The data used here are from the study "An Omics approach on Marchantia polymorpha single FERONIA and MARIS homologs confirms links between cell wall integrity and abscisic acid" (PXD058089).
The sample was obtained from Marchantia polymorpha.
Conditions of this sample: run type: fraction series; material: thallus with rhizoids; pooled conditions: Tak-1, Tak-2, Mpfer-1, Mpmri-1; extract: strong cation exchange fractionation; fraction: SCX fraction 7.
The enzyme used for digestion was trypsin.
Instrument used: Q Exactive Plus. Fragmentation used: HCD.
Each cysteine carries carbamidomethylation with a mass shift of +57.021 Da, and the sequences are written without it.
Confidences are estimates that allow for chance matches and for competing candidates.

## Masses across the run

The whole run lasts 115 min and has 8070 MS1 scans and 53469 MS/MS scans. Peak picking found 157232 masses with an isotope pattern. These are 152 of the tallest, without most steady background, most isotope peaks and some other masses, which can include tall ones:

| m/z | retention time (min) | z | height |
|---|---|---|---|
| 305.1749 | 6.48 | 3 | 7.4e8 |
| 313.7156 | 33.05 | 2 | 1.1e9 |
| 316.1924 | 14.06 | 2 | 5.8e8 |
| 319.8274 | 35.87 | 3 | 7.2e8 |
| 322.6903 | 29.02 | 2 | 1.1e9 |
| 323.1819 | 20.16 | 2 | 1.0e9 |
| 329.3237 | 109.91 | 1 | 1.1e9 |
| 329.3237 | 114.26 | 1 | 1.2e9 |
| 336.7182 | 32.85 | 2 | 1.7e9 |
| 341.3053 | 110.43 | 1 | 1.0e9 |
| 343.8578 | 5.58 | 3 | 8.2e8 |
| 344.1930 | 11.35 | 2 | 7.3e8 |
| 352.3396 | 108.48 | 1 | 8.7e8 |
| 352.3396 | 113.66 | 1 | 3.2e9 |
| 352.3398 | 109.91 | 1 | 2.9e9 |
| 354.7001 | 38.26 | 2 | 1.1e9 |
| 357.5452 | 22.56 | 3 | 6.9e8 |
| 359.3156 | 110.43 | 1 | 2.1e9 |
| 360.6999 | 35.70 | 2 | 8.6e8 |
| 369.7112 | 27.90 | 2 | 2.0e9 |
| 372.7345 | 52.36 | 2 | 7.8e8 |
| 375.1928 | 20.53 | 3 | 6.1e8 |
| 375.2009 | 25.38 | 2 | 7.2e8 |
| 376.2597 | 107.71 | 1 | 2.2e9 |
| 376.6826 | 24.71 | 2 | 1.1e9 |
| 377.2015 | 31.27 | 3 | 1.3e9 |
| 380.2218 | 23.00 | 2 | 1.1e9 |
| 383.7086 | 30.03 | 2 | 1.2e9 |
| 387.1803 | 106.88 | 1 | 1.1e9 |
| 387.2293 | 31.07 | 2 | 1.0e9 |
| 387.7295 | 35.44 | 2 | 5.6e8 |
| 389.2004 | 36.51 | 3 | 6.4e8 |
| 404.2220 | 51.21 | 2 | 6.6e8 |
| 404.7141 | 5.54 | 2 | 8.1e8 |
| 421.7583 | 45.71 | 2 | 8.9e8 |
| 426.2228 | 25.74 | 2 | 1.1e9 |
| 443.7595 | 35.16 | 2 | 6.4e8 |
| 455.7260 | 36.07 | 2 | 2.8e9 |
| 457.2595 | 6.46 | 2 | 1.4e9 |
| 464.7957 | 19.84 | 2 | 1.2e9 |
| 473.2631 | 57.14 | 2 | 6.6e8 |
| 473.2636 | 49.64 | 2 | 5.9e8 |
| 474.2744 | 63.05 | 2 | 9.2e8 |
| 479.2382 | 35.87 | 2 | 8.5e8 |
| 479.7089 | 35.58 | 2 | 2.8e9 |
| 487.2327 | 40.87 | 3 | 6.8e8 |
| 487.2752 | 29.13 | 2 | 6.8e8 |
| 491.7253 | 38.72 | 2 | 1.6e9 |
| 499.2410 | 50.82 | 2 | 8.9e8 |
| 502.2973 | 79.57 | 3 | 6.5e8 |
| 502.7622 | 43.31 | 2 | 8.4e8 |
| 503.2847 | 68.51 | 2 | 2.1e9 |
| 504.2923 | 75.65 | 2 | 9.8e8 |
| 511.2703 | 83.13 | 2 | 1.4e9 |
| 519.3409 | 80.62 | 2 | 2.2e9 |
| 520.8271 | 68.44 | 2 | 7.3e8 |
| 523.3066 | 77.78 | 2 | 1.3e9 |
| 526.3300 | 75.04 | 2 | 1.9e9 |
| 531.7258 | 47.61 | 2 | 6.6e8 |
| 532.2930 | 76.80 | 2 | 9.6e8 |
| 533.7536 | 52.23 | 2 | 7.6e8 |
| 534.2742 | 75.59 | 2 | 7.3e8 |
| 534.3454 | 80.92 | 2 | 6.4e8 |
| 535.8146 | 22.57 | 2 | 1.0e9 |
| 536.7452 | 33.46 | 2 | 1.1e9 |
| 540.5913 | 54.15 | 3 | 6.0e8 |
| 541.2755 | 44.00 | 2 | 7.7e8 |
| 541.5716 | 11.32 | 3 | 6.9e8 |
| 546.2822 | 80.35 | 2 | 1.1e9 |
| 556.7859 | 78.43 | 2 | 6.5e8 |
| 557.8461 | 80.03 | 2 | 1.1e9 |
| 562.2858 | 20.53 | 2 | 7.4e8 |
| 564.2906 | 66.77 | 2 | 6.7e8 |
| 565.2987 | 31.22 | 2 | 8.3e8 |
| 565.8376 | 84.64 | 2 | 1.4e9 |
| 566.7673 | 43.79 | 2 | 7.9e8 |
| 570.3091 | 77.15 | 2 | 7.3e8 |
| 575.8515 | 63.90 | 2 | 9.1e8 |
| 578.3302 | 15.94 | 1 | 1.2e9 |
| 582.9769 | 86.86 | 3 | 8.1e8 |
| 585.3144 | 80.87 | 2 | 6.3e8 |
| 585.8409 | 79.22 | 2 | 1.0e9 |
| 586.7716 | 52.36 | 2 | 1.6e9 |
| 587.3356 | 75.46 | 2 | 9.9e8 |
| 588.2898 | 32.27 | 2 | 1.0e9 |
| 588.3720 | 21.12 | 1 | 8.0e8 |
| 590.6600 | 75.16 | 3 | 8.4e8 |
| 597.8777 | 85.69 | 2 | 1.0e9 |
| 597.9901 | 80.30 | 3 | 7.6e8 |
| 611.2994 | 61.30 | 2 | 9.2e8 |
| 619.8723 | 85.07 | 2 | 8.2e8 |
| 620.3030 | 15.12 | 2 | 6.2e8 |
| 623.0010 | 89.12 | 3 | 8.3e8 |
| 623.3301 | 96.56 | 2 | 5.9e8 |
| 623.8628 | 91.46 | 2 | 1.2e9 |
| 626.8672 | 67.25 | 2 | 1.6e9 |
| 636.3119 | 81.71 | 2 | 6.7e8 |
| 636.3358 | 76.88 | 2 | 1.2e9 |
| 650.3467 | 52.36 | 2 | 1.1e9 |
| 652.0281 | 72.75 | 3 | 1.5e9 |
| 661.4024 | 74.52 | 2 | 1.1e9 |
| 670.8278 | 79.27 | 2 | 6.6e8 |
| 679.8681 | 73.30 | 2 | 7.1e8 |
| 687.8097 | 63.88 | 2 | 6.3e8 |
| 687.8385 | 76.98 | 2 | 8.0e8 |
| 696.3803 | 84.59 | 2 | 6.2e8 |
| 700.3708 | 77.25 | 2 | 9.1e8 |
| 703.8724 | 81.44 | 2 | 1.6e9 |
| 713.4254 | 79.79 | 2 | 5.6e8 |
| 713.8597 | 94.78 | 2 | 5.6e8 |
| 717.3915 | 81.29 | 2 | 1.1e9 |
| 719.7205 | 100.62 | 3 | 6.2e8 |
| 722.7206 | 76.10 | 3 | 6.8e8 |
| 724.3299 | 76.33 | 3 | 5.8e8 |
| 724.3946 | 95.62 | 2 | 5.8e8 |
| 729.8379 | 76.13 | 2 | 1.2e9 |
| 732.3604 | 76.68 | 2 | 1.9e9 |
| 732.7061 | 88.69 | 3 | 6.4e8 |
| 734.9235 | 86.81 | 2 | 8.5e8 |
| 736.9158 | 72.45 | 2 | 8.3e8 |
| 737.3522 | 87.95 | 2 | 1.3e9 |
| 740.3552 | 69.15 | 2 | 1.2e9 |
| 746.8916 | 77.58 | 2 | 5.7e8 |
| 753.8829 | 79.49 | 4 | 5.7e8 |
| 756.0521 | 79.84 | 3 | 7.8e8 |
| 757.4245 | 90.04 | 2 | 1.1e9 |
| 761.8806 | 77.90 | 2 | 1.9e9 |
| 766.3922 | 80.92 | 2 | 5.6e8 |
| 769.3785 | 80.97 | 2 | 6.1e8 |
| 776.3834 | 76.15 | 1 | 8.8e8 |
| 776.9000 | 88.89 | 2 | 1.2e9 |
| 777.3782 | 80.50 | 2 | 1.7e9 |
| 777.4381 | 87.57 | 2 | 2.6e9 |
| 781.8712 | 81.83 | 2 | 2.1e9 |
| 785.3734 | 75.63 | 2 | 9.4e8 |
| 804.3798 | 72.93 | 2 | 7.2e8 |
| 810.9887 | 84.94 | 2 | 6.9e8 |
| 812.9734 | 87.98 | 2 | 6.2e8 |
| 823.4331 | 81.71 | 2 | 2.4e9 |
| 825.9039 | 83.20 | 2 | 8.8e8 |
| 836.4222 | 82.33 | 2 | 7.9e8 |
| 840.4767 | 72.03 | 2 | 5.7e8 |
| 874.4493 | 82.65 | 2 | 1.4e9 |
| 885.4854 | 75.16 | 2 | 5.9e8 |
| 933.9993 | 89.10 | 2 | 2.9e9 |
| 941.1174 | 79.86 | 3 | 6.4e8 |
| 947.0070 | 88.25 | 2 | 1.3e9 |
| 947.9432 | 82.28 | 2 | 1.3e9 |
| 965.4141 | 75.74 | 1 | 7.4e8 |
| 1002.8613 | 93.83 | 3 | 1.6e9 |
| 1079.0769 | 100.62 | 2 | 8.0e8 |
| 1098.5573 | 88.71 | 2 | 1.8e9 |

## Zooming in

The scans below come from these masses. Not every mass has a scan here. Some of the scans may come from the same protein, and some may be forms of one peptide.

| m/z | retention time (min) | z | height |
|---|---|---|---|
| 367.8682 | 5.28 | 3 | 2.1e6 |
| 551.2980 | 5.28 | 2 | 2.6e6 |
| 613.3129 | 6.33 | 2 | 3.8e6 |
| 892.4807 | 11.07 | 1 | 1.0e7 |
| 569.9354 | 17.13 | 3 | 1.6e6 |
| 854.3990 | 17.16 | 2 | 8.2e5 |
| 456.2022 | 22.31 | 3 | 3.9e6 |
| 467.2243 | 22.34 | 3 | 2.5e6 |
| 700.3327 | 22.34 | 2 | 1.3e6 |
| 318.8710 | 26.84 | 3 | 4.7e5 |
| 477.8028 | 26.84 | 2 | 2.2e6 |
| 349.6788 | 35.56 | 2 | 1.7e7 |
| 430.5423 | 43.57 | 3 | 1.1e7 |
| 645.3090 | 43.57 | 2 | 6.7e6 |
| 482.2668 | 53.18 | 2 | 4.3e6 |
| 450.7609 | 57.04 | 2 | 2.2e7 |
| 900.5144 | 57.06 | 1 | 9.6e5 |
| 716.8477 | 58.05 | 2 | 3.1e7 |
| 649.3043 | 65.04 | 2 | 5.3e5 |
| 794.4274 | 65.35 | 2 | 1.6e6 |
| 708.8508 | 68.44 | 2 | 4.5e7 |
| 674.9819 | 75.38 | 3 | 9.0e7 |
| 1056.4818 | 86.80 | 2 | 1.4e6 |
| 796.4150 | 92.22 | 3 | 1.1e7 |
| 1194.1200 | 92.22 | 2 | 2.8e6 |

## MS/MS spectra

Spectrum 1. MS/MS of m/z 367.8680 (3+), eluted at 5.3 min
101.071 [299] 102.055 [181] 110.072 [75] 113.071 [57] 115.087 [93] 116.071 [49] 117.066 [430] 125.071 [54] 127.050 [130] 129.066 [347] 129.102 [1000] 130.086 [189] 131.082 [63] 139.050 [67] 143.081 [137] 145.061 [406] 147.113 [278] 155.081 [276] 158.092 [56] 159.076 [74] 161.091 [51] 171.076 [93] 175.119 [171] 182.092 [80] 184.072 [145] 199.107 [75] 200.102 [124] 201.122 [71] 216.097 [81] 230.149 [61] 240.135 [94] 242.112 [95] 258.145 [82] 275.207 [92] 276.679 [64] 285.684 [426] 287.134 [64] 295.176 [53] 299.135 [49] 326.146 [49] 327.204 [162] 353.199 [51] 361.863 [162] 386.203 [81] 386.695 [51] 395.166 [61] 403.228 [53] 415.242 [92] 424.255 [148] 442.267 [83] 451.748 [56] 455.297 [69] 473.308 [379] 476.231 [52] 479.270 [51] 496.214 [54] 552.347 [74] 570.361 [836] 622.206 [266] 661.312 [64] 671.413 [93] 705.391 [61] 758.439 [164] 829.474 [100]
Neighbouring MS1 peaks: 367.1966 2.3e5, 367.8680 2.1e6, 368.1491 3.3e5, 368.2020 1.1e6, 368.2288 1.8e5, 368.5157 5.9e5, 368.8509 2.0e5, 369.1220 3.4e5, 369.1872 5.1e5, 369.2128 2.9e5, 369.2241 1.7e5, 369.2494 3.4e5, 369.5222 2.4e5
Best candidate: GSGAASTPPTKK (very high)
Source protein: Peptidoglycan binding-like domain-containing protein (Mp_3g16290, A0AAF6B1D9)
Fragment matches: 129.10 y1-H2O; 570.36 y5; 117.07 a2; 285.68 y5²⁺; 145.06 b2; 473.31 y4; 129.07 int GA; 101.07 int GA-CO; 147.11 y1; 130.09 y1-NH3; 758.44 y7; 327.20 y6-H2O²⁺; 361.86 precursor-H2O³⁺; 424.26 int PPTK; 184.07 b3-H2O; 143.08 int AA; 127.05 b2-H2O; 200.10 int GAA; 829.47 y8; 115.09 int AA-CO; 671.41 y6; 415.24 y8²⁺; 275.21 y2; 216.10 int SGA; 199.11 int TP; 159.08 int AS; 552.35 y5-H2O; 455.30 y4-H2O; 276.68 y5-H2O²⁺; 287.13 int SGAA; 131.08 int AS-CO; 230.15 int TK; 479.27 y10²⁺; 326.15 b5-H2O

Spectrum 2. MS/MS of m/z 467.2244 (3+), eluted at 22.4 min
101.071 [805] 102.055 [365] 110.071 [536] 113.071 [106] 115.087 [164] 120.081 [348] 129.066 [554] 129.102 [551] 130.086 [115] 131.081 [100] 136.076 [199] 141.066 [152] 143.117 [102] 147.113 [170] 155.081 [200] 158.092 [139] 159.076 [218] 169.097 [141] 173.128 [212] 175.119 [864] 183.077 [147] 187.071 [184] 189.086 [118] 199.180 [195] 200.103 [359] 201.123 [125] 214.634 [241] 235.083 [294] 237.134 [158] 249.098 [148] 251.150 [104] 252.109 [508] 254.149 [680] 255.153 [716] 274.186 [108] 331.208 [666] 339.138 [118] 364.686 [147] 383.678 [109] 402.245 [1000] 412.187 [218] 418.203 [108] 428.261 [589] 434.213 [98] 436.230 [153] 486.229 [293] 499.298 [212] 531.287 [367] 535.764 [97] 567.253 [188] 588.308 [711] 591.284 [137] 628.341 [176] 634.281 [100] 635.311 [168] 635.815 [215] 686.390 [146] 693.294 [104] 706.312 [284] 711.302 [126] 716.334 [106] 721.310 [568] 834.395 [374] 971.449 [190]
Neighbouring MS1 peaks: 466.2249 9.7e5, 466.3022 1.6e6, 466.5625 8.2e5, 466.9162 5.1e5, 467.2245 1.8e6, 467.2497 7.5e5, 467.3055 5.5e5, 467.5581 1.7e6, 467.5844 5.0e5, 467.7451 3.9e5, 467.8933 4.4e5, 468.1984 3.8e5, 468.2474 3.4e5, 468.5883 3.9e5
Best candidate: NHSLDSGTGEAGVR (very high)
Source protein: ribonuclease P (Mp_4g06160, A0AAF6B6W4)
Fragment matches: 402.25 y4; 175.12 y1; 588.31 y6; 331.21 y3; 110.07 H immonium; 252.11 b2; 531.29 y5; 102.06 E immonium; 235.08 b2-NH3; 567.25 b5; 364.69 y8-H2O²⁺; 158.09 y1-NH3; 711.30 b7; 339.14 b3; 274.19 y2; 693.29 b7-H2O; 434.21 b4-H2O
Apparently also in the isolation window: GAAQVHISSENER/3 at m/z 466.56, with 129.07 b2; 200.10 b3; 418.20 y3; 634.28 y5; 721.31 y6; 834.40 y7; 971.45 y8

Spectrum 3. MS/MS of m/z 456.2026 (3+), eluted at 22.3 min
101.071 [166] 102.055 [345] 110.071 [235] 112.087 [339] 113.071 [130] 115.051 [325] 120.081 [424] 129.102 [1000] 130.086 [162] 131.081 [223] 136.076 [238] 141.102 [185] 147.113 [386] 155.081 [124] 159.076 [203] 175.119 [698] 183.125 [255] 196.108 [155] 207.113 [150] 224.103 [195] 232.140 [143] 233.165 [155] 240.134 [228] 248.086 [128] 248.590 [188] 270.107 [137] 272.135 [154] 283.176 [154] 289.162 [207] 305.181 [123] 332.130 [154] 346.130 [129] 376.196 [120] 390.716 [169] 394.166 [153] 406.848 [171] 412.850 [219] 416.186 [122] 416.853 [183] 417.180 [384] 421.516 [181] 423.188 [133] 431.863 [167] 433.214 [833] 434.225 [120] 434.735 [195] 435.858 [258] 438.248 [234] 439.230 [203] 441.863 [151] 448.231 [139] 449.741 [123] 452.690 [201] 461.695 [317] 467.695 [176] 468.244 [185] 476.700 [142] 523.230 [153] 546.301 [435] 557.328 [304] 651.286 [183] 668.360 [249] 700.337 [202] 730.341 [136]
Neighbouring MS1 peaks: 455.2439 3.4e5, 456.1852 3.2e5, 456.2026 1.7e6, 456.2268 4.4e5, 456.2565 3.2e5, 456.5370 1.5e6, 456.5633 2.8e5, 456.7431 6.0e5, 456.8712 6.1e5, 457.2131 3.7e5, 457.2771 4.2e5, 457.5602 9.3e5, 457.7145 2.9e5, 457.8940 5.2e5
Best candidate: not identified

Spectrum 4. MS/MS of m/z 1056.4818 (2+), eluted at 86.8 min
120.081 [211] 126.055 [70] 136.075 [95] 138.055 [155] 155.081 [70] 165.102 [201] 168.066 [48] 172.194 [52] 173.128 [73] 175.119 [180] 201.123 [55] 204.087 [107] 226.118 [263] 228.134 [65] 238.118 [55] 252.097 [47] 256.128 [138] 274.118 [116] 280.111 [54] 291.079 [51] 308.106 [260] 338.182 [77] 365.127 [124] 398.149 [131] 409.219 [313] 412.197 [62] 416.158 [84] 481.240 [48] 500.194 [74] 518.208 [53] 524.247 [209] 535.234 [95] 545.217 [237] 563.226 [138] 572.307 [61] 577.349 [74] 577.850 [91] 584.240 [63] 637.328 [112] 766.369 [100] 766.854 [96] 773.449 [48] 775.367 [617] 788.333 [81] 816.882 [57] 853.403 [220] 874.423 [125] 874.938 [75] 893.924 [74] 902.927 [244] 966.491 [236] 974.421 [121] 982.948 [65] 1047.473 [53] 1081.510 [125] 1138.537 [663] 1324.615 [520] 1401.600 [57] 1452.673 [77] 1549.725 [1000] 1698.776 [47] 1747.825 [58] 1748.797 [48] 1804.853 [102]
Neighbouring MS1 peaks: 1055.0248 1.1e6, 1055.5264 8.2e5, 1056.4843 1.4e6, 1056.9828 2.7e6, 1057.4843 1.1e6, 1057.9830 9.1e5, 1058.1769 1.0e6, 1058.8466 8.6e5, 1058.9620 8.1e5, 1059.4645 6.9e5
Best candidate: FCGPTPQWGDLSEIDAYR (very high)
Source protein: C-type lectin domain-containing protein (Mp_3g13610, A0AAF6B0G3)
Fragment matches: 1549.73 y13; 1138.54 y10; 775.37 y13²⁺; 1324.62 y11; 409.22 y3; 226.12 int PQ; 308.11 b2; 902.93 y16²⁺; 545.22 b5-H2O; 966.49 y8; 853.40 y7; 120.08 F immonium; 524.25 y4; 175.12 y1; 256.13 int GPT; 563.23 b5; 1081.51 y9; 874.42 y15²⁺; 365.13 b3; 974.42 b8; 637.33 y5; 1804.85 y16; 766.37 y6; 766.85 y13-NH3²⁺; 535.23 a5; 136.08 Y immonium; 416.16 int CGPT; 788.33 b7; 338.18 y2; 1452.67 y12; 893.92 y16-H2O²⁺; 173.13 int LS-CO; 155.08 int GP; 982.95 y17²⁺; 412.20 int PQW; 1747.83 y15; 816.88 y14-H2O²⁺; 201.12 int LS; 238.12 int GPT-H2O; 280.11 a2; 1047.47 precursor-H2O²⁺

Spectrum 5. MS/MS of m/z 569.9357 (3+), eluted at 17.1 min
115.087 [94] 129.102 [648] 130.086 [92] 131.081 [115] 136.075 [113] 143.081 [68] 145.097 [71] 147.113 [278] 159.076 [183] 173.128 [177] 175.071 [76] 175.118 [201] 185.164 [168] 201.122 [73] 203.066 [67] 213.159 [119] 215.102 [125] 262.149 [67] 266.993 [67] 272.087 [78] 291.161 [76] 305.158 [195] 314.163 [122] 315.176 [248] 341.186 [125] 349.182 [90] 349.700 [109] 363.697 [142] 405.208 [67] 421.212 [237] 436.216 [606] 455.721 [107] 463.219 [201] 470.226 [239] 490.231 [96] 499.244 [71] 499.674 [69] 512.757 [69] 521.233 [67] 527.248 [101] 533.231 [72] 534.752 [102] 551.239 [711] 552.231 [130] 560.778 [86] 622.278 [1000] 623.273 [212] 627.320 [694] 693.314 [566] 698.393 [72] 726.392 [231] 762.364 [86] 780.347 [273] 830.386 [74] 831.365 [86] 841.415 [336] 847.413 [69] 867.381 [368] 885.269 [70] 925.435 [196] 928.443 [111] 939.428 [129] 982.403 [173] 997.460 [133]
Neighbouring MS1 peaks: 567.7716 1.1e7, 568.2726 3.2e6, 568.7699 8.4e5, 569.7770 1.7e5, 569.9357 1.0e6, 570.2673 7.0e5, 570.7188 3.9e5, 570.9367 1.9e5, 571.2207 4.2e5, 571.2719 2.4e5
Best candidate: SARPSQVDSSAADSSSR (very high)
Source protein: ribonuclease P (Mp_4g06160, A0AAF6B6W4)
Fragment matches: 622.28 y6; 551.24 y5; 627.32 b6; 436.22 y4; 693.31 y7; 867.38 y9; 841.42 b8; 780.35 y8; 315.18 b3; 421.21 b8²⁺; 726.39 b7; 175.12 y1; 305.16 b6-H2O²⁺; 159.08 b2; 982.40 y10; 363.70 b7²⁺; 997.46 b10-H2O; 215.10 int VD; 314.16 b6²⁺; 131.08 a2; 928.44 b9; 455.72 b9-H2O²⁺; 534.75 b11-H2O²⁺; 527.25 int PSQVD; 115.09 int AA-CO; 349.18 y3; 175.07 int SS; 533.23 y5-H2O; 698.39 a7; 499.24 b10-H2O²⁺; 143.08 int AA; 262.15 y2; 203.07 int DS

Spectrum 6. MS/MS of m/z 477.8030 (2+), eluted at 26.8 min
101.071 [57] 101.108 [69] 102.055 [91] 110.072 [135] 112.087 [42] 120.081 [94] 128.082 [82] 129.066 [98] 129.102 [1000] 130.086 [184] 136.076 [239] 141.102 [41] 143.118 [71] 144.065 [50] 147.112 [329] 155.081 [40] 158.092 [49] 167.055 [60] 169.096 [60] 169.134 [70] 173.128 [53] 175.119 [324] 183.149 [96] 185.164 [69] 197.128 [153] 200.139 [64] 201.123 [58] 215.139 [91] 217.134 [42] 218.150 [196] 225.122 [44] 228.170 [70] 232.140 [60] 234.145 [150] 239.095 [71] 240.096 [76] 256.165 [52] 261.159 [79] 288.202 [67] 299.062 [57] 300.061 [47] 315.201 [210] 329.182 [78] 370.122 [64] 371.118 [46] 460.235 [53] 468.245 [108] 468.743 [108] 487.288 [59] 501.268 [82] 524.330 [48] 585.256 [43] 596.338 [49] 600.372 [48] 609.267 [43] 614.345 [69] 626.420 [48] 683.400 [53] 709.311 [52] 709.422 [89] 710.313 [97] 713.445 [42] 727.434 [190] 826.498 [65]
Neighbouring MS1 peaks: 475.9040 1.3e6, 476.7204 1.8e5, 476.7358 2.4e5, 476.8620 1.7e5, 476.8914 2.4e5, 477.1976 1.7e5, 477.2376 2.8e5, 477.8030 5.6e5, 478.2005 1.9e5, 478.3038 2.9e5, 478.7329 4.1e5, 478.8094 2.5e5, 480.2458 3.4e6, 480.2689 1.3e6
Best candidate: KVLAEAPVK (very high)
Source protein: ubiquitinyl hydrolase 1 (MARPO_0015s0043, A0A2R6XGL2)
Fragment matches: 129.10 y1-H2O; 147.11 y1; 727.43 y7; 130.09 y1-NH3; 102.06 E immonium; 709.42 b7; 228.17 b2; 101.11 a1; 614.35 y6; 826.50 y8; 596.34 y6-H2O

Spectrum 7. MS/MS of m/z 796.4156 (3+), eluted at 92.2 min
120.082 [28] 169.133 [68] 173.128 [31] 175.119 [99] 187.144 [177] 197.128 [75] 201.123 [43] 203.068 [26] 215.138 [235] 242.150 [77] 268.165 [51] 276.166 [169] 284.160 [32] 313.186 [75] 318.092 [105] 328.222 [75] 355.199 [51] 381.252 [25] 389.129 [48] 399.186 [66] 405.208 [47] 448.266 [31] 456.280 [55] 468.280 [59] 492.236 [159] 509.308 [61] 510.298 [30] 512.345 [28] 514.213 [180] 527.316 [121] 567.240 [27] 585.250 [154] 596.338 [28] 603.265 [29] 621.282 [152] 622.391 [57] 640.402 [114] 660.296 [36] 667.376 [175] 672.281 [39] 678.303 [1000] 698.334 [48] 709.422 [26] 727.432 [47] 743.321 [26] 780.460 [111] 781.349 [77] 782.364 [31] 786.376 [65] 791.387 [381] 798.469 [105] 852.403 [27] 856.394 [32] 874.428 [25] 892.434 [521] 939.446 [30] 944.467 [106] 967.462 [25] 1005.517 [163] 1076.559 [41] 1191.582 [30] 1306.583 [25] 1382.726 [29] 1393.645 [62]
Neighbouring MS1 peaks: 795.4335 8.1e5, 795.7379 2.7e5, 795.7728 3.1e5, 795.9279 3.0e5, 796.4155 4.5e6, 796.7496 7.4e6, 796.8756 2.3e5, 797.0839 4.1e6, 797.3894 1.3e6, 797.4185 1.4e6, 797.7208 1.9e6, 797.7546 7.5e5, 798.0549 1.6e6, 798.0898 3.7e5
Best candidate: TLLQALSAPVSDDALTLGESETR (very high)
Source protein: Peptidoglycan binding-like domain-containing protein (Mp_3g16290, A0AAF6B1D9)
Fragment matches: 678.30 y6; 892.43 y8; 791.39 y7; 215.14 b2; 514.21 int PVSDD; 187.14 a2; 276.17 y2; 1005.52 y9; 492.24 y4; 585.25 int PVSDDA; 621.28 y5; 527.32 b5; 640.40 b6; 780.46 b8-H2O; 318.09 int SDD; 798.47 b8; 175.12 y1; 242.15 int LQ; 313.19 int LQA; 197.13 b2-H2O; 328.22 b3; 399.19 int PVSD; 786.38 y15-H2O²⁺; 1393.65 y13; 509.31 b5-H2O; 622.39 b6-H2O; 456.28 b4; 355.20 int SAPV; 268.17 int APV; 389.13 int SDDA; 405.21 y3; 727.43 b7; 201.12 int LS; 1076.56 y10; 660.30 y6-H2O; 284.16 int PVS; 173.13 int LS-CO; 1191.58 y11; 709.42 b7-H2O

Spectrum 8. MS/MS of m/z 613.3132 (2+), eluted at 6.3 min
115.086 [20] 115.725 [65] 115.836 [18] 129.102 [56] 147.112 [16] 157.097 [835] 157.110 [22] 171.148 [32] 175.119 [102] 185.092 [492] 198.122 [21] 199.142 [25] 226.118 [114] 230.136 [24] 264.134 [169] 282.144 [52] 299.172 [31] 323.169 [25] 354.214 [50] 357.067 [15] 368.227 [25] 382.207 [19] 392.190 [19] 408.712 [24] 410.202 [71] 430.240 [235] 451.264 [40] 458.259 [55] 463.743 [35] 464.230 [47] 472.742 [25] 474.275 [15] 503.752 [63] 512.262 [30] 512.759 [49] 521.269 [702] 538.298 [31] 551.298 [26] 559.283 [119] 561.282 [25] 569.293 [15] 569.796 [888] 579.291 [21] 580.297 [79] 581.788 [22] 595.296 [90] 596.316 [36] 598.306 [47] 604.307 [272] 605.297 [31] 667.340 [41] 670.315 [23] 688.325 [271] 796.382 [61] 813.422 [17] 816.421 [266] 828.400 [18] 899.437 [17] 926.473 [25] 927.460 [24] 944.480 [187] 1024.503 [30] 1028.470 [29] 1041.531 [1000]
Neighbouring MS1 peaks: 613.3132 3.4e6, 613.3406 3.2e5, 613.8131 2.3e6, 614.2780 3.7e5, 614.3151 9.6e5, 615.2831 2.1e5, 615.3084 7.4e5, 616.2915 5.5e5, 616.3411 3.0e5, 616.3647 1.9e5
Best candidate: SPPQKEEPASR (very high)
Source protein: Peptidoglycan binding-like domain-containing protein (Mp_3g16290, A0AAF6B1D9)
Fragment matches: 1041.53 y9; 569.80 y10²⁺; 157.10 a2; 521.27 y9²⁺; 185.09 b2; 604.31 precursor-H2O²⁺; 688.33 y6; 816.42 y7; 430.24 y4; 944.48 y8; 264.13 b3-H2O; 559.28 y5; 226.12 int PQ; 175.12 y1; 410.20 b4; 796.38 b7; 282.14 b3; 354.21 int PQK; 512.76 y9-NH3²⁺; 464.23 y8-NH3²⁺; 667.34 b6; 451.26 int PPQK; 463.74 y8-H2O²⁺; 538.30 b5; 1024.50 y9-NH3; 512.26 y9-H2O²⁺; 926.47 y8-H2O; 472.74 y8²⁺; 561.28 y10-NH3²⁺; 323.17 int PPQ; 927.46 y8-NH3; 408.71 y7²⁺; 670.32 y6-H2O; 157.11 y1-H2O; 198.12 int PQ-CO; 392.19 b4-H2O; 382.21 a4

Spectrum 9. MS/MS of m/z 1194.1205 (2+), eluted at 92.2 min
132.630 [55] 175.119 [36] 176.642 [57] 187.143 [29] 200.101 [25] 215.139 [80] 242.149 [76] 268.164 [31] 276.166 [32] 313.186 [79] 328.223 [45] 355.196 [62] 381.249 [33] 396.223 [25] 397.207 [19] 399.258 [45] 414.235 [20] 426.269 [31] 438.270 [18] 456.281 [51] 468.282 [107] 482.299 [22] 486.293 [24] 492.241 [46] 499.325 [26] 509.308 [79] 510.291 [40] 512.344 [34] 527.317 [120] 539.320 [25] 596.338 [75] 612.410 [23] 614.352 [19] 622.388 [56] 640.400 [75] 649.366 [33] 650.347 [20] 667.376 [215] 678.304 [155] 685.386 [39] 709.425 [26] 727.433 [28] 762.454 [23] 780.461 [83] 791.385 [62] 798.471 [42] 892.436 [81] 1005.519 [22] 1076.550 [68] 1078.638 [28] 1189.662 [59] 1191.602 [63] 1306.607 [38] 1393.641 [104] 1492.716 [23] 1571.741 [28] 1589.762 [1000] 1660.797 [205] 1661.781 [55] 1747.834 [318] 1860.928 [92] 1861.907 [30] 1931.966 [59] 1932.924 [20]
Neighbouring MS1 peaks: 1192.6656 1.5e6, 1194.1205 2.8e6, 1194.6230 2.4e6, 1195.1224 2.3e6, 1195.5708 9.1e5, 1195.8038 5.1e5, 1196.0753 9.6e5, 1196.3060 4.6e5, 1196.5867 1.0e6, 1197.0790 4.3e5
Same neutral mass as scan 7, in a different charge state and at about the same time. Shared peaks include scan 7's y2, y4, y6, y7, y8, y9, y10 and y13.
Best candidate: TLLQALSAPVSDDALTLGESETR (very high)
Source protein: Peptidoglycan binding-like domain-containing protein (Mp_3g16290, A0AAF6B1D9)
Fragment matches: 1589.76 y15; 1747.83 y17; 1660.80 y16; 678.30 y6; 527.32 b5; 1393.64 y13; 1860.93 y18; 780.46 b8-H2O; 892.44 y8; 215.14 b2; 313.19 int LQA; 509.31 b5-H2O; 242.15 int LQ; 640.40 b6; 1076.55 y10; 355.20 int SAPV; 791.39 y7; 1931.97 y19; 622.39 b6-H2O; 456.28 b4; 492.24 y4; 328.22 b3; 399.26 int ALTL; 798.47 b8; 510.29 b5-NH3; 1306.61 y12; 175.12 y1; 276.17 y2; 426.27 int LLQA; 268.16 int APV; 187.14 a2; 727.43 b7; 1571.74 y15-H2O; 709.43 b7-H2O; 499.33 a5; 200.10 int QA; 612.41 a6; 1492.72 y14; 1005.52 y9; 438.27 b4-H2O

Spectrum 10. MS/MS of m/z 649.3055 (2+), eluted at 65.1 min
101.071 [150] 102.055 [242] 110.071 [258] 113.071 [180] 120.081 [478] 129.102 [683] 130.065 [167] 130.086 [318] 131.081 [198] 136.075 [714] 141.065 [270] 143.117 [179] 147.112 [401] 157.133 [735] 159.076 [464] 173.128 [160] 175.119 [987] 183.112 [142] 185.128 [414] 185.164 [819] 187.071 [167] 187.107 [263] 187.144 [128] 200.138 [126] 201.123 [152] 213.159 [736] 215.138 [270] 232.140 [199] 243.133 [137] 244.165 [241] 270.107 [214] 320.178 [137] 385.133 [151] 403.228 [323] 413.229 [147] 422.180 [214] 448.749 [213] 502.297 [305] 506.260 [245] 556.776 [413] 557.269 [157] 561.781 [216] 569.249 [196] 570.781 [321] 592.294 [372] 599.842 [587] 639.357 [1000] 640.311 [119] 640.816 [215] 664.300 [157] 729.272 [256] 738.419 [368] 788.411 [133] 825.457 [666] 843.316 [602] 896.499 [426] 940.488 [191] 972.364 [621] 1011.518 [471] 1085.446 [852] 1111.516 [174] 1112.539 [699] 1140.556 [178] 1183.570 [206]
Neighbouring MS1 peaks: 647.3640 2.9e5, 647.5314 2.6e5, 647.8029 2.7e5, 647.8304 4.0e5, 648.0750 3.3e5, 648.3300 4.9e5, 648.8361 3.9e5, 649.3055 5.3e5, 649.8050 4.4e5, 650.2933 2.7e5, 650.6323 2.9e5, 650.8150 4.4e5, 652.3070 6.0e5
Best candidate: LVIENCFSCR (very high)
Source protein: Peptidoglycan binding-like domain-containing protein (Mp_3g16290, A0AAF6B1D9)
Fragment matches: 175.12 y1; 1085.45 y8; 185.16 a2; 213.16 b2; 972.36 y7; 843.32 y6; 120.08 F immonium; 729.27 y5; 102.06 E immonium; 422.18 y3; 569.25 y4

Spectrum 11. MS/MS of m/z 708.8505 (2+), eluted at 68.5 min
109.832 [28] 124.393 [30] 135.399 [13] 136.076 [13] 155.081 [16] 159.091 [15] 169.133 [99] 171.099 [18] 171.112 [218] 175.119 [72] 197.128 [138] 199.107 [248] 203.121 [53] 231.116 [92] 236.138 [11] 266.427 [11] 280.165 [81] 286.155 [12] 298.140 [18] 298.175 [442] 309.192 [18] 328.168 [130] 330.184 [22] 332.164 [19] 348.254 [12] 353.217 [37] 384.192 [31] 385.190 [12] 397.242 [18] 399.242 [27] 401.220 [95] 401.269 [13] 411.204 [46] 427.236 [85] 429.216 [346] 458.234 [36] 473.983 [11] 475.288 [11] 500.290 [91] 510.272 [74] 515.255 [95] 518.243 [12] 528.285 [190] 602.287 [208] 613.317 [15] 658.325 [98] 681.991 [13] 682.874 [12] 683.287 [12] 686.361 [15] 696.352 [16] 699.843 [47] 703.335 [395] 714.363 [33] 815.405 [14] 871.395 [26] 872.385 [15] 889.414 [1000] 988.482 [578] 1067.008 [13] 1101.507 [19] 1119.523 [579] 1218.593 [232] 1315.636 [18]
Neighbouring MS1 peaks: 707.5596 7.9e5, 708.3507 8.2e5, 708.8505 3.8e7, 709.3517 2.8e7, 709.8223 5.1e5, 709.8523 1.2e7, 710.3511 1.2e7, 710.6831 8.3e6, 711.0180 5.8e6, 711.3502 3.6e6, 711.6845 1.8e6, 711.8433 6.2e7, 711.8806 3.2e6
Best candidate: TPVMVWTSGGPER (very high)
Source protein: C-type lectin domain-containing protein (Mp_3g13610, A0AAF6B0G3)
Fragment matches: 889.41 y8; 1119.52 y10; 988.48 y9; 298.18 b3; 703.34 y7; 429.22 b4; 199.11 b2; 1218.59 y11; 171.11 a2; 602.29 y6; 528.29 b5; 197.13 int PV; 328.17 int PVM; 169.13 int PV-CO; 658.33 y12²⁺; 515.26 y5; 401.22 a4; 231.12 int VM; 500.29 a5; 427.24 int PVMV; 280.17 b3-H2O; 510.27 b5-H2O; 175.12 y1; 203.12 int VM-CO; 699.84 precursor-H2O²⁺; 411.20 b4-H2O; 458.23 y4; 714.36 b6; 330.18 int VMV; 1101.51 y10-H2O; 1315.64 y12; 155.08 int GP; 696.35 b6-H2O; 613.32 int PVMVW; 159.09 W immonium; 872.39 y8-NH3; 815.41 b7; 518.24 int MVWT; 286.16 int VW

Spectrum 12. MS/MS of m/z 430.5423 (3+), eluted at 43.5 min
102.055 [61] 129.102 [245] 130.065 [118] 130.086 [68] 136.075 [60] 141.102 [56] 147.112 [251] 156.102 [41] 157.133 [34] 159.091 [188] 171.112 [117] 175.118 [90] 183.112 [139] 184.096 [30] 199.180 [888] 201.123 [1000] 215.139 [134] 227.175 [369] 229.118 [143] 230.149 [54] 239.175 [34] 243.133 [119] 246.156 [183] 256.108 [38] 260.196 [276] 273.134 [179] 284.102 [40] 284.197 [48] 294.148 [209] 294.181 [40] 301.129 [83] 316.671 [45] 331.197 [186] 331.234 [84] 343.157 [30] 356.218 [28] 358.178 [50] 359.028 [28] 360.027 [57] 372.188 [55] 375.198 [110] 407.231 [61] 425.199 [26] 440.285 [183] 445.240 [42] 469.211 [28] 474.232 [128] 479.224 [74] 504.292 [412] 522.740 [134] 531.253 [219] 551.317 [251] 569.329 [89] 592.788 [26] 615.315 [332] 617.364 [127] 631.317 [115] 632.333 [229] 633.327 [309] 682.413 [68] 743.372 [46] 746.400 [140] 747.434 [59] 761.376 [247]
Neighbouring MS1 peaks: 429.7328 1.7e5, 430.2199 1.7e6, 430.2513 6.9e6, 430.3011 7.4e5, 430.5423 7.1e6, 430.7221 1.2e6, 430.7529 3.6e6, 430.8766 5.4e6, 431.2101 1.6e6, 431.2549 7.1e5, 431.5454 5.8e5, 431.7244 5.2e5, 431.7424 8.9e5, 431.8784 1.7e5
Best candidate: DLNWEKEEAR (very high)
Source protein: Peptidoglycan binding-like domain-containing protein (Mp_3g16290, A0AAF6B1D9)
Fragment matches: 201.12 a2; 761.38 y6; 632.33 y5; 531.25 y8²⁺; 159.09 W immonium; 246.16 y2; 229.12 b2; 474.23 y7²⁺; 375.20 y3; 175.12 y1; 102.06 E immonium; 372.19 y6-H2O²⁺; 743.37 y6-H2O; 316.67 y5²⁺; 343.16 b3

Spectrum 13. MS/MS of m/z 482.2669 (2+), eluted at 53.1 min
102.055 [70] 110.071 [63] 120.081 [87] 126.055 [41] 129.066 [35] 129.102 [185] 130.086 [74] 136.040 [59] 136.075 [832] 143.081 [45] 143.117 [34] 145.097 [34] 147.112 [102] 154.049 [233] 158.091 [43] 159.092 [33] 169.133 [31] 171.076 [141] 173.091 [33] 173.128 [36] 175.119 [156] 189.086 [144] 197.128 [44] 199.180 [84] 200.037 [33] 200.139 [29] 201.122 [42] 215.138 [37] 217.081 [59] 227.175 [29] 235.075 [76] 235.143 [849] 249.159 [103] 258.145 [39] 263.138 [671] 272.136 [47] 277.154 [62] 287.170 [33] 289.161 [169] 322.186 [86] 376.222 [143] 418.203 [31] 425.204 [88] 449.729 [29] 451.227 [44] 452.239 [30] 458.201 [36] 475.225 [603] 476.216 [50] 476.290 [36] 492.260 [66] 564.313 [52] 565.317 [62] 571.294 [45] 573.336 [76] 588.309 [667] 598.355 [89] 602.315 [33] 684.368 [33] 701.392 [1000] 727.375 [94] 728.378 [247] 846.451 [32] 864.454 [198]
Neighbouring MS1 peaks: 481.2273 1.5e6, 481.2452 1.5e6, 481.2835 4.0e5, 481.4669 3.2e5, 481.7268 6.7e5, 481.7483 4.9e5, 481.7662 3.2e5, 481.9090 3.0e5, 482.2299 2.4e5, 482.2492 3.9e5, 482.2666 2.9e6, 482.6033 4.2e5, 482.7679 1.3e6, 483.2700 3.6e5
Best candidate: VYLLGENR (very high)
Source protein: Peptidoglycan binding-like domain-containing protein (Mp_3g16290, A0AAF6B1D9)
Fragment matches: 701.39 y6; 235.14 a2; 136.08 Y immonium; 263.14 b2; 588.31 y5; 475.23 y4; 864.45 y7; 289.16 y2; 175.12 y1; 376.22 b3; 249.16 int YL-CO; 199.18 int LL-CO; 102.06 E immonium; 277.15 int YL; 272.14 y2-NH3; 158.09 y1-NH3; 458.20 y4-NH3; 684.37 y6-NH3; 846.45 y7-H2O; 418.20 y3; 227.18 int LL

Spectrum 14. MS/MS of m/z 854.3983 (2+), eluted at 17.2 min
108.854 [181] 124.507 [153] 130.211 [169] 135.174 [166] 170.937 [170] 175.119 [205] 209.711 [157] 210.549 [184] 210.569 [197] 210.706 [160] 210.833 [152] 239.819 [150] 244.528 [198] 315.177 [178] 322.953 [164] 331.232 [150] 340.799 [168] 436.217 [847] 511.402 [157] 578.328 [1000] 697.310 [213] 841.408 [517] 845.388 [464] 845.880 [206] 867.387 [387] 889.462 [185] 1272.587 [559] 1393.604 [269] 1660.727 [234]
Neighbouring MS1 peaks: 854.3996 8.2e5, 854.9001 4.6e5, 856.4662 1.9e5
Same neutral mass as scan 5, in a different charge state and at about the same time. Recurring here: that scan's b3, b8, y1, y4 and y9.
Best candidate: SARPSQVDSSAADSSSR (high)
Source protein: ribonuclease P (Mp_4g06160, A0AAF6B6W4)
Fragment matches: 436.22 y4; 1272.59 b13; 841.41 b8; 845.39 precursor-H2O²⁺; 867.39 y9; 1393.60 y14; 697.31 y14²⁺; 845.88 precursor-NH3²⁺; 175.12 y1; 315.18 b3

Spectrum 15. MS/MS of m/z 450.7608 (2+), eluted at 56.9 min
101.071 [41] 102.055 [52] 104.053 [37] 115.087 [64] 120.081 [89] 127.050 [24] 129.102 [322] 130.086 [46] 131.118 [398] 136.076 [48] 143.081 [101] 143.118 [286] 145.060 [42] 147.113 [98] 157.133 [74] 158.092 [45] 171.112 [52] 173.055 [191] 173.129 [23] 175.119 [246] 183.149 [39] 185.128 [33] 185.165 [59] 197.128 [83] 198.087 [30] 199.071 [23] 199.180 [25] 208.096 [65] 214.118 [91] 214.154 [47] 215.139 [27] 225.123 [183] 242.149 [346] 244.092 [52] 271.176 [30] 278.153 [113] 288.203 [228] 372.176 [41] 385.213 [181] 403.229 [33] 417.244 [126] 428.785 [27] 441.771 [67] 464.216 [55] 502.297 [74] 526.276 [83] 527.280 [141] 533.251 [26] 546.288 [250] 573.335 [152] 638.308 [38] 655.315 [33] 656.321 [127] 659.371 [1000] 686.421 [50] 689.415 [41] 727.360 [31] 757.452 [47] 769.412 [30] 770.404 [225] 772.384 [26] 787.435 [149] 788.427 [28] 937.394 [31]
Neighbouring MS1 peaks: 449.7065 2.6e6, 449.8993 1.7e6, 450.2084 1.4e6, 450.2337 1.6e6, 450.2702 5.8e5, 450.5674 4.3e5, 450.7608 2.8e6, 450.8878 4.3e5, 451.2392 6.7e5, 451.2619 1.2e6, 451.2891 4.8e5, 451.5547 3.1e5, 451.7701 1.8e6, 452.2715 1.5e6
Best candidate: LQLEELR (very high)
Source protein: Peptidoglycan binding-like domain-containing protein (Mp_3g16290, A0AAF6B1D9)
Fragment matches: 659.37 y5; 242.15 b2; 546.29 y4; 175.12 y1; 288.20 y2; 770.40 y6-NH3; 225.12 b2-NH3; 385.21 y6-H2O²⁺; 787.44 y6; 417.24 y3; 102.06 E immonium; 214.15 a2; 158.09 y1-NH3; 101.07 Q immonium; 372.18 int LEE; 769.41 y6-H2O; 271.18 y2-NH3

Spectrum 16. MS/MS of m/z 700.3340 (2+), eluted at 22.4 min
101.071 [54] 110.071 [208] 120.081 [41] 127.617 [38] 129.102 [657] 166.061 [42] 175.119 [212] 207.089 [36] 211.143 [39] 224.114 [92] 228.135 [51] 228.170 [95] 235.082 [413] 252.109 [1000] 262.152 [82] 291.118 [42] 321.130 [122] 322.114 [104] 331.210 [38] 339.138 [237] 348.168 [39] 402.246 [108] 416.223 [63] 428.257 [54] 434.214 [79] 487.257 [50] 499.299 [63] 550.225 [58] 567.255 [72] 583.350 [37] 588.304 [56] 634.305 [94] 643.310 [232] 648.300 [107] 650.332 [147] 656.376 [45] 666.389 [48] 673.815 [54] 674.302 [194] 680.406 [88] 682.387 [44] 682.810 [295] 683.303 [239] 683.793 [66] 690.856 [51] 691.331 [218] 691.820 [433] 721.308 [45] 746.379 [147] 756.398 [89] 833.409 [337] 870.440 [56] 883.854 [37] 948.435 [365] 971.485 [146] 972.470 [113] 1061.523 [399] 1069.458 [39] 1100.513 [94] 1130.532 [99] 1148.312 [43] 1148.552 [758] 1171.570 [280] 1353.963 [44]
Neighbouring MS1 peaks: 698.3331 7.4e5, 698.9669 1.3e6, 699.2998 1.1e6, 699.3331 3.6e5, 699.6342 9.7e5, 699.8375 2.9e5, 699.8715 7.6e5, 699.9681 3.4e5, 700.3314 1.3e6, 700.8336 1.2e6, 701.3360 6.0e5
Same neutral mass as scan 2, at another charge and at about the same time. Recurring here: that scan's b2, b3, b5, y1, y3, y4 and y6.
Best candidate: NHSLDSGTGEAGVR (very high)
Source protein: ribonuclease P (Mp_4g06160, A0AAF6B6W4)
Fragment matches: 252.11 b2; 1148.55 y12; 691.82 precursor-NH3²⁺; 235.08 b2-NH3; 1061.52 y11; 948.44 y10; 833.41 y9; 339.14 b3; 643.31 y13²⁺; 691.33 precursor-H2O²⁺; 175.12 y1; 110.07 H immonium; 746.38 y8; 321.13 b3-H2O; 402.25 y4; 322.11 b3-NH3; 1130.53 y12-H2O; 634.31 y13-H2O²⁺; 224.11 a2; 434.21 b4-H2O; 567.26 b5; 550.23 b5-NH3; 588.30 y6; 228.14 int AGV; 1069.46 b11; 331.21 y3
Apparently also in the isolation window: VKAETNGAEAPGVR/2 at m/z 699.87, with 228.17 b2; 499.30 y5; 756.40 y8; 870.44 y9; 971.49 b10; 1171.57 y12

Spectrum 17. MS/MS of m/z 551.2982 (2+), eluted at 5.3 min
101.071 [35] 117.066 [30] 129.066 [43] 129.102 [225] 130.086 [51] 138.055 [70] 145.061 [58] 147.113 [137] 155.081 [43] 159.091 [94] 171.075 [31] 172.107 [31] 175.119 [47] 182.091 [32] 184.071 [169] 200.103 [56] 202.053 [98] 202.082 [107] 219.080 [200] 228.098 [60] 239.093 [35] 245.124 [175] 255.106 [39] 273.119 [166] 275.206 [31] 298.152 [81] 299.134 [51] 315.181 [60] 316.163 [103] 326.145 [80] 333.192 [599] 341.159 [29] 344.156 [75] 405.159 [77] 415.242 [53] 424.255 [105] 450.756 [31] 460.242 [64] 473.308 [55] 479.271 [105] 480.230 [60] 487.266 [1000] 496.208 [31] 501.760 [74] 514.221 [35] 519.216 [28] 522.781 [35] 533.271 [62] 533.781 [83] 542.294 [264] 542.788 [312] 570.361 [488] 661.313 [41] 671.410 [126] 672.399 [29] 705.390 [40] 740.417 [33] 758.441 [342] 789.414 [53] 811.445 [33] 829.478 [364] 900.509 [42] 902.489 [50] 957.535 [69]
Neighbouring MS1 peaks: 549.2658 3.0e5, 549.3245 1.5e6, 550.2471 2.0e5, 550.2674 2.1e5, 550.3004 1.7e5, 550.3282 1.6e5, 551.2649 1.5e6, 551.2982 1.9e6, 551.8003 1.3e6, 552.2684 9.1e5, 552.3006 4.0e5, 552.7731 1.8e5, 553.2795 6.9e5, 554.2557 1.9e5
Same neutral mass as scan 1, at another charge and at about the same time. The peaks in common include that scan's y2, y4, y5, y6, y7, y8, y8²⁺ and y10²⁺.
Best candidate: GSGAASTPPTKK (very high)
Source protein: Peptidoglycan binding-like domain-containing protein (Mp_3g16290, A0AAF6B1D9)
Fragment matches: 570.36 y5; 829.48 y8; 758.44 y7; 542.79 precursor-NH3²⁺; 542.29 precursor-H2O²⁺; 129.10 y1-H2O; 245.12 a4; 184.07 b3-H2O; 273.12 b4; 147.11 y1; 671.41 y6; 202.08 b3; 479.27 y10²⁺; 424.26 int PPTK; 316.16 a5; 326.15 b5-H2O; 344.16 b5; 957.54 y10; 145.06 b2; 200.10 int GAA; 473.31 y4; 415.24 y8²⁺; 130.09 y1-NH3; 129.07 int GA; 900.51 y9; 255.11 b4-H2O; 514.22 b7-H2O; 101.07 int GA-CO; 450.76 y9²⁺; 275.21 y2; 117.07 a2

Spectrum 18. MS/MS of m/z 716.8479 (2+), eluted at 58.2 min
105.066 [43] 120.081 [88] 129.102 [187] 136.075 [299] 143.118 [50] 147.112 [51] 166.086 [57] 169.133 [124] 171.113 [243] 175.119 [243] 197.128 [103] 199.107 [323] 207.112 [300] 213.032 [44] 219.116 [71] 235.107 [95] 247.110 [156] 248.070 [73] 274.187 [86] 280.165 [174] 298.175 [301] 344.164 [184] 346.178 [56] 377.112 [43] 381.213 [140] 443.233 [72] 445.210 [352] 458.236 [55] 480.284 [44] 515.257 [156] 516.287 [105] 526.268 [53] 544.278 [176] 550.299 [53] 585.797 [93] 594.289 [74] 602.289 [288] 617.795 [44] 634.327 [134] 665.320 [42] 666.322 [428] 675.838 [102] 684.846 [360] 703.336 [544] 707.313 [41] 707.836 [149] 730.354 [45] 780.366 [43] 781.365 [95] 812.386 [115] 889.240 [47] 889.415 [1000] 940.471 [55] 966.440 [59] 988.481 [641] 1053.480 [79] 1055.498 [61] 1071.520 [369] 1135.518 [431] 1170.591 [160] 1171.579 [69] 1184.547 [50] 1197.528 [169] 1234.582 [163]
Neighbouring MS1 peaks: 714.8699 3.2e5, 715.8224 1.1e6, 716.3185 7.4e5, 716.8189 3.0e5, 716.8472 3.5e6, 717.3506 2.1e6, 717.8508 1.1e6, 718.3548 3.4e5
Relative to scan 11, this peptide measures about 15.99 Da heavier. Shared peaks include that scan's b3, y1, y4, y5, y6, y7, y8 and y9. Moved by the same mass: scan 11's b4 to 445.21, b5 to 544.28, b6 to 730.35, y10 to 1135.52, y11 to 1234.58.
Best candidate: TPVM[Oxidation]VWTSGGPER (very high)
Source protein: C-type lectin domain-containing protein (Mp_3g13610, A0AAF6B0G3)
Fragment matches: 889.42 y8; 988.48 y9; 703.34 y7; 1135.52 y10; 666.32 y12²⁺; 1071.52 y10-CH4SO; 684.85 precursor-CH4SO²⁺; 445.21 b4; 199.11 b2; 298.18 b3; 602.29 y6; 171.11 a2; 175.12 y1; 344.16 int PVM[Oxidation]; 544.28 b5; 280.17 b3-H2O; 1234.58 y11; 1170.59 y11-CH4SO; 247.11 int VM[Oxidation]; 515.26 y5; 707.84 precursor-H2O²⁺; 381.21 b4-CH4SO; 634.33 y12-CH4SO²⁺; 169.13 int PV-CO; 516.29 a5; 197.13 int PV; 585.80 y11-CH4SO²⁺; 443.23 int PVM[Oxidation]V; 219.12 int VM[Oxidation]-CO; 346.18 int VM[Oxidation]V; 458.24 y4; 526.27 b5-H2O; 730.35 b6; 617.80 y11²⁺; 480.28 b5-CH4SO

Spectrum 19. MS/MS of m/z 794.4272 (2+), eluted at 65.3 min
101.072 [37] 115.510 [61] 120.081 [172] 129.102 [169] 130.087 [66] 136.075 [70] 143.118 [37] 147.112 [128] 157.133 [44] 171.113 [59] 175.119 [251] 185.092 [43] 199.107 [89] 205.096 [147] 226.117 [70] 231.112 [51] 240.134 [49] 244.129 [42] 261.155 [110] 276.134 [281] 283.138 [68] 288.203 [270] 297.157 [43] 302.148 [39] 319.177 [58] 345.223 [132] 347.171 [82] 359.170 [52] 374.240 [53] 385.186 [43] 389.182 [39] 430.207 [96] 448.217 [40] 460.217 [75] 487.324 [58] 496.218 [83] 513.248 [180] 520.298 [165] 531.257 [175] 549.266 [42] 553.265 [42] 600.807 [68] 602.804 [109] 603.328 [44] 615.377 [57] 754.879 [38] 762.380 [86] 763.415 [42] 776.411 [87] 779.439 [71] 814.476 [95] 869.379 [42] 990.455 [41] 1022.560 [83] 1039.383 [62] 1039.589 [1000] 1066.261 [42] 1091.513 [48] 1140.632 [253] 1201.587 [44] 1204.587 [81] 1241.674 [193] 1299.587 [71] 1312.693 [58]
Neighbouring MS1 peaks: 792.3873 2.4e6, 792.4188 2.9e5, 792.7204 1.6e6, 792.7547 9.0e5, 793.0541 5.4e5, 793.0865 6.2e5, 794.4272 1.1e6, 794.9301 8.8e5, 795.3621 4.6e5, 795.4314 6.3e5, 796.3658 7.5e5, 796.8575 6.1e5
Best candidate: FGAATTPQAQQLLNK (very high)
Source protein: ribonuclease P (Mp_4g06160, A0AAF6B6W4)
Fragment matches: 1039.59 y9; 276.13 b3; 1140.63 y10; 1241.67 y11; 531.26 b6-H2O; 120.08 F immonium; 129.10 y1-H2O; 520.30 y9²⁺; 205.10 b2; 147.11 y1; 261.16 y2; 430.21 b5-H2O; 814.48 y7; 199.11 int TP; 1022.56 y9-NH3; 347.17 b4; 226.12 int PQ; 130.09 y1-NH3; 171.11 int TP-CO; 319.18 a4; 487.32 y4; 615.38 y5; 374.24 y3; 297.16 int PQA; 244.13 y2-NH3; 549.27 b6; 448.22 b5; 101.07 Q immonium

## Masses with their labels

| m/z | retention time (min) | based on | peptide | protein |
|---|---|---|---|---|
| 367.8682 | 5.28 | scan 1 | GSGAASTPPTKK | Peptidoglycan binding-like domain-containing protein (A0AAF6B1D9) |
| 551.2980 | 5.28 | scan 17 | GSGAASTPPTKK | Peptidoglycan binding-like domain-containing protein (A0AAF6B1D9) |
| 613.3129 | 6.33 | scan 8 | SPPQKEEPASR | Peptidoglycan binding-like domain-containing protein (A0AAF6B1D9) |
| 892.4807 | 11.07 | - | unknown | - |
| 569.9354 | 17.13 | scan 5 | SARPSQVDSSAADSSSR | ribonuclease P (A0AAF6B6W4) |
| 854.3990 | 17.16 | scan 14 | SARPSQVDSSAADSSSR | ribonuclease P (A0AAF6B6W4) |
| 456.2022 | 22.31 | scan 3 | unknown | - |
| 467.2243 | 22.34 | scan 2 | NHSLDSGTGEAGVR | ribonuclease P (A0AAF6B6W4) |
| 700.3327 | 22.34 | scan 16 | NHSLDSGTGEAGVR | ribonuclease P (A0AAF6B6W4) |
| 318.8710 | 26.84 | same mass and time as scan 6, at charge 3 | KVLAEAPVK | ubiquitinyl hydrolase 1 (A0A2R6XGL2) |
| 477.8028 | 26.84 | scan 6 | KVLAEAPVK | ubiquitinyl hydrolase 1 (A0A2R6XGL2) |
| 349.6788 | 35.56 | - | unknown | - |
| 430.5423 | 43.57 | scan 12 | DLNWEKEEAR | Peptidoglycan binding-like domain-containing protein (A0AAF6B1D9) |
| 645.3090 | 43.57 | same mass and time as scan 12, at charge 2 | DLNWEKEEAR | Peptidoglycan binding-like domain-containing protein (A0AAF6B1D9) |
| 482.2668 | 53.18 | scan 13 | VYLLGENR | Peptidoglycan binding-like domain-containing protein (A0AAF6B1D9) |
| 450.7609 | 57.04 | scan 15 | LQLEELR | Peptidoglycan binding-like domain-containing protein (A0AAF6B1D9) |
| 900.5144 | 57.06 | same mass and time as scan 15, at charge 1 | LQLEELR | Peptidoglycan binding-like domain-containing protein (A0AAF6B1D9) |
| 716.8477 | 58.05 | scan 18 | TPVM[Oxidation]VWTSGGPER | C-type lectin domain-containing protein (A0AAF6B0G3) |
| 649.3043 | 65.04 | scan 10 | LVIENCFSCR | Peptidoglycan binding-like domain-containing protein (A0AAF6B1D9) |
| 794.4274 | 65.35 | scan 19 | FGAATTPQAQQLLNK | ribonuclease P (A0AAF6B6W4) |
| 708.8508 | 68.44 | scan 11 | TPVMVWTSGGPER | C-type lectin domain-containing protein (A0AAF6B0G3) |
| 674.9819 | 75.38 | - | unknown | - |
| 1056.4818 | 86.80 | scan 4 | FCGPTPQWGDLSEIDAYR | C-type lectin domain-containing protein (A0AAF6B0G3) |
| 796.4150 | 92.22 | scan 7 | TLLQALSAPVSDDALTLGESETR | Peptidoglycan binding-like domain-containing protein (A0AAF6B1D9) |
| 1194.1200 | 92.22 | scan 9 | TLLQALSAPVSDDALTLGESETR | Peptidoglycan binding-like domain-containing protein (A0AAF6B1D9) |

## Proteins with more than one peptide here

- Scans 1, 7, 8, 9, 10, 12, 13, 15 and 17: 7 peptides of Peptidoglycan binding-like domain-containing protein (Mp_3g16290, A0AAF6B1D9). These scans cover residues 71-80, 125-131, 153-175, 249-260, 364-374, 397-404 and 426-435 of its 492 residues.
- Scans 2, 5, 14, 16 and 19: 3 peptides of ribonuclease P (Mp_4g06160, A0AAF6B6W4). These scans cover residues 184-200, 766-780 and 943-956 of its 988 residues.
- Scans 4, 11 and 18: 2 peptides of C-type lectin domain-containing protein (Mp_3g13610, A0AAF6B0G3). These scans cover residues 95-112 and 133-145 of its 205 residues.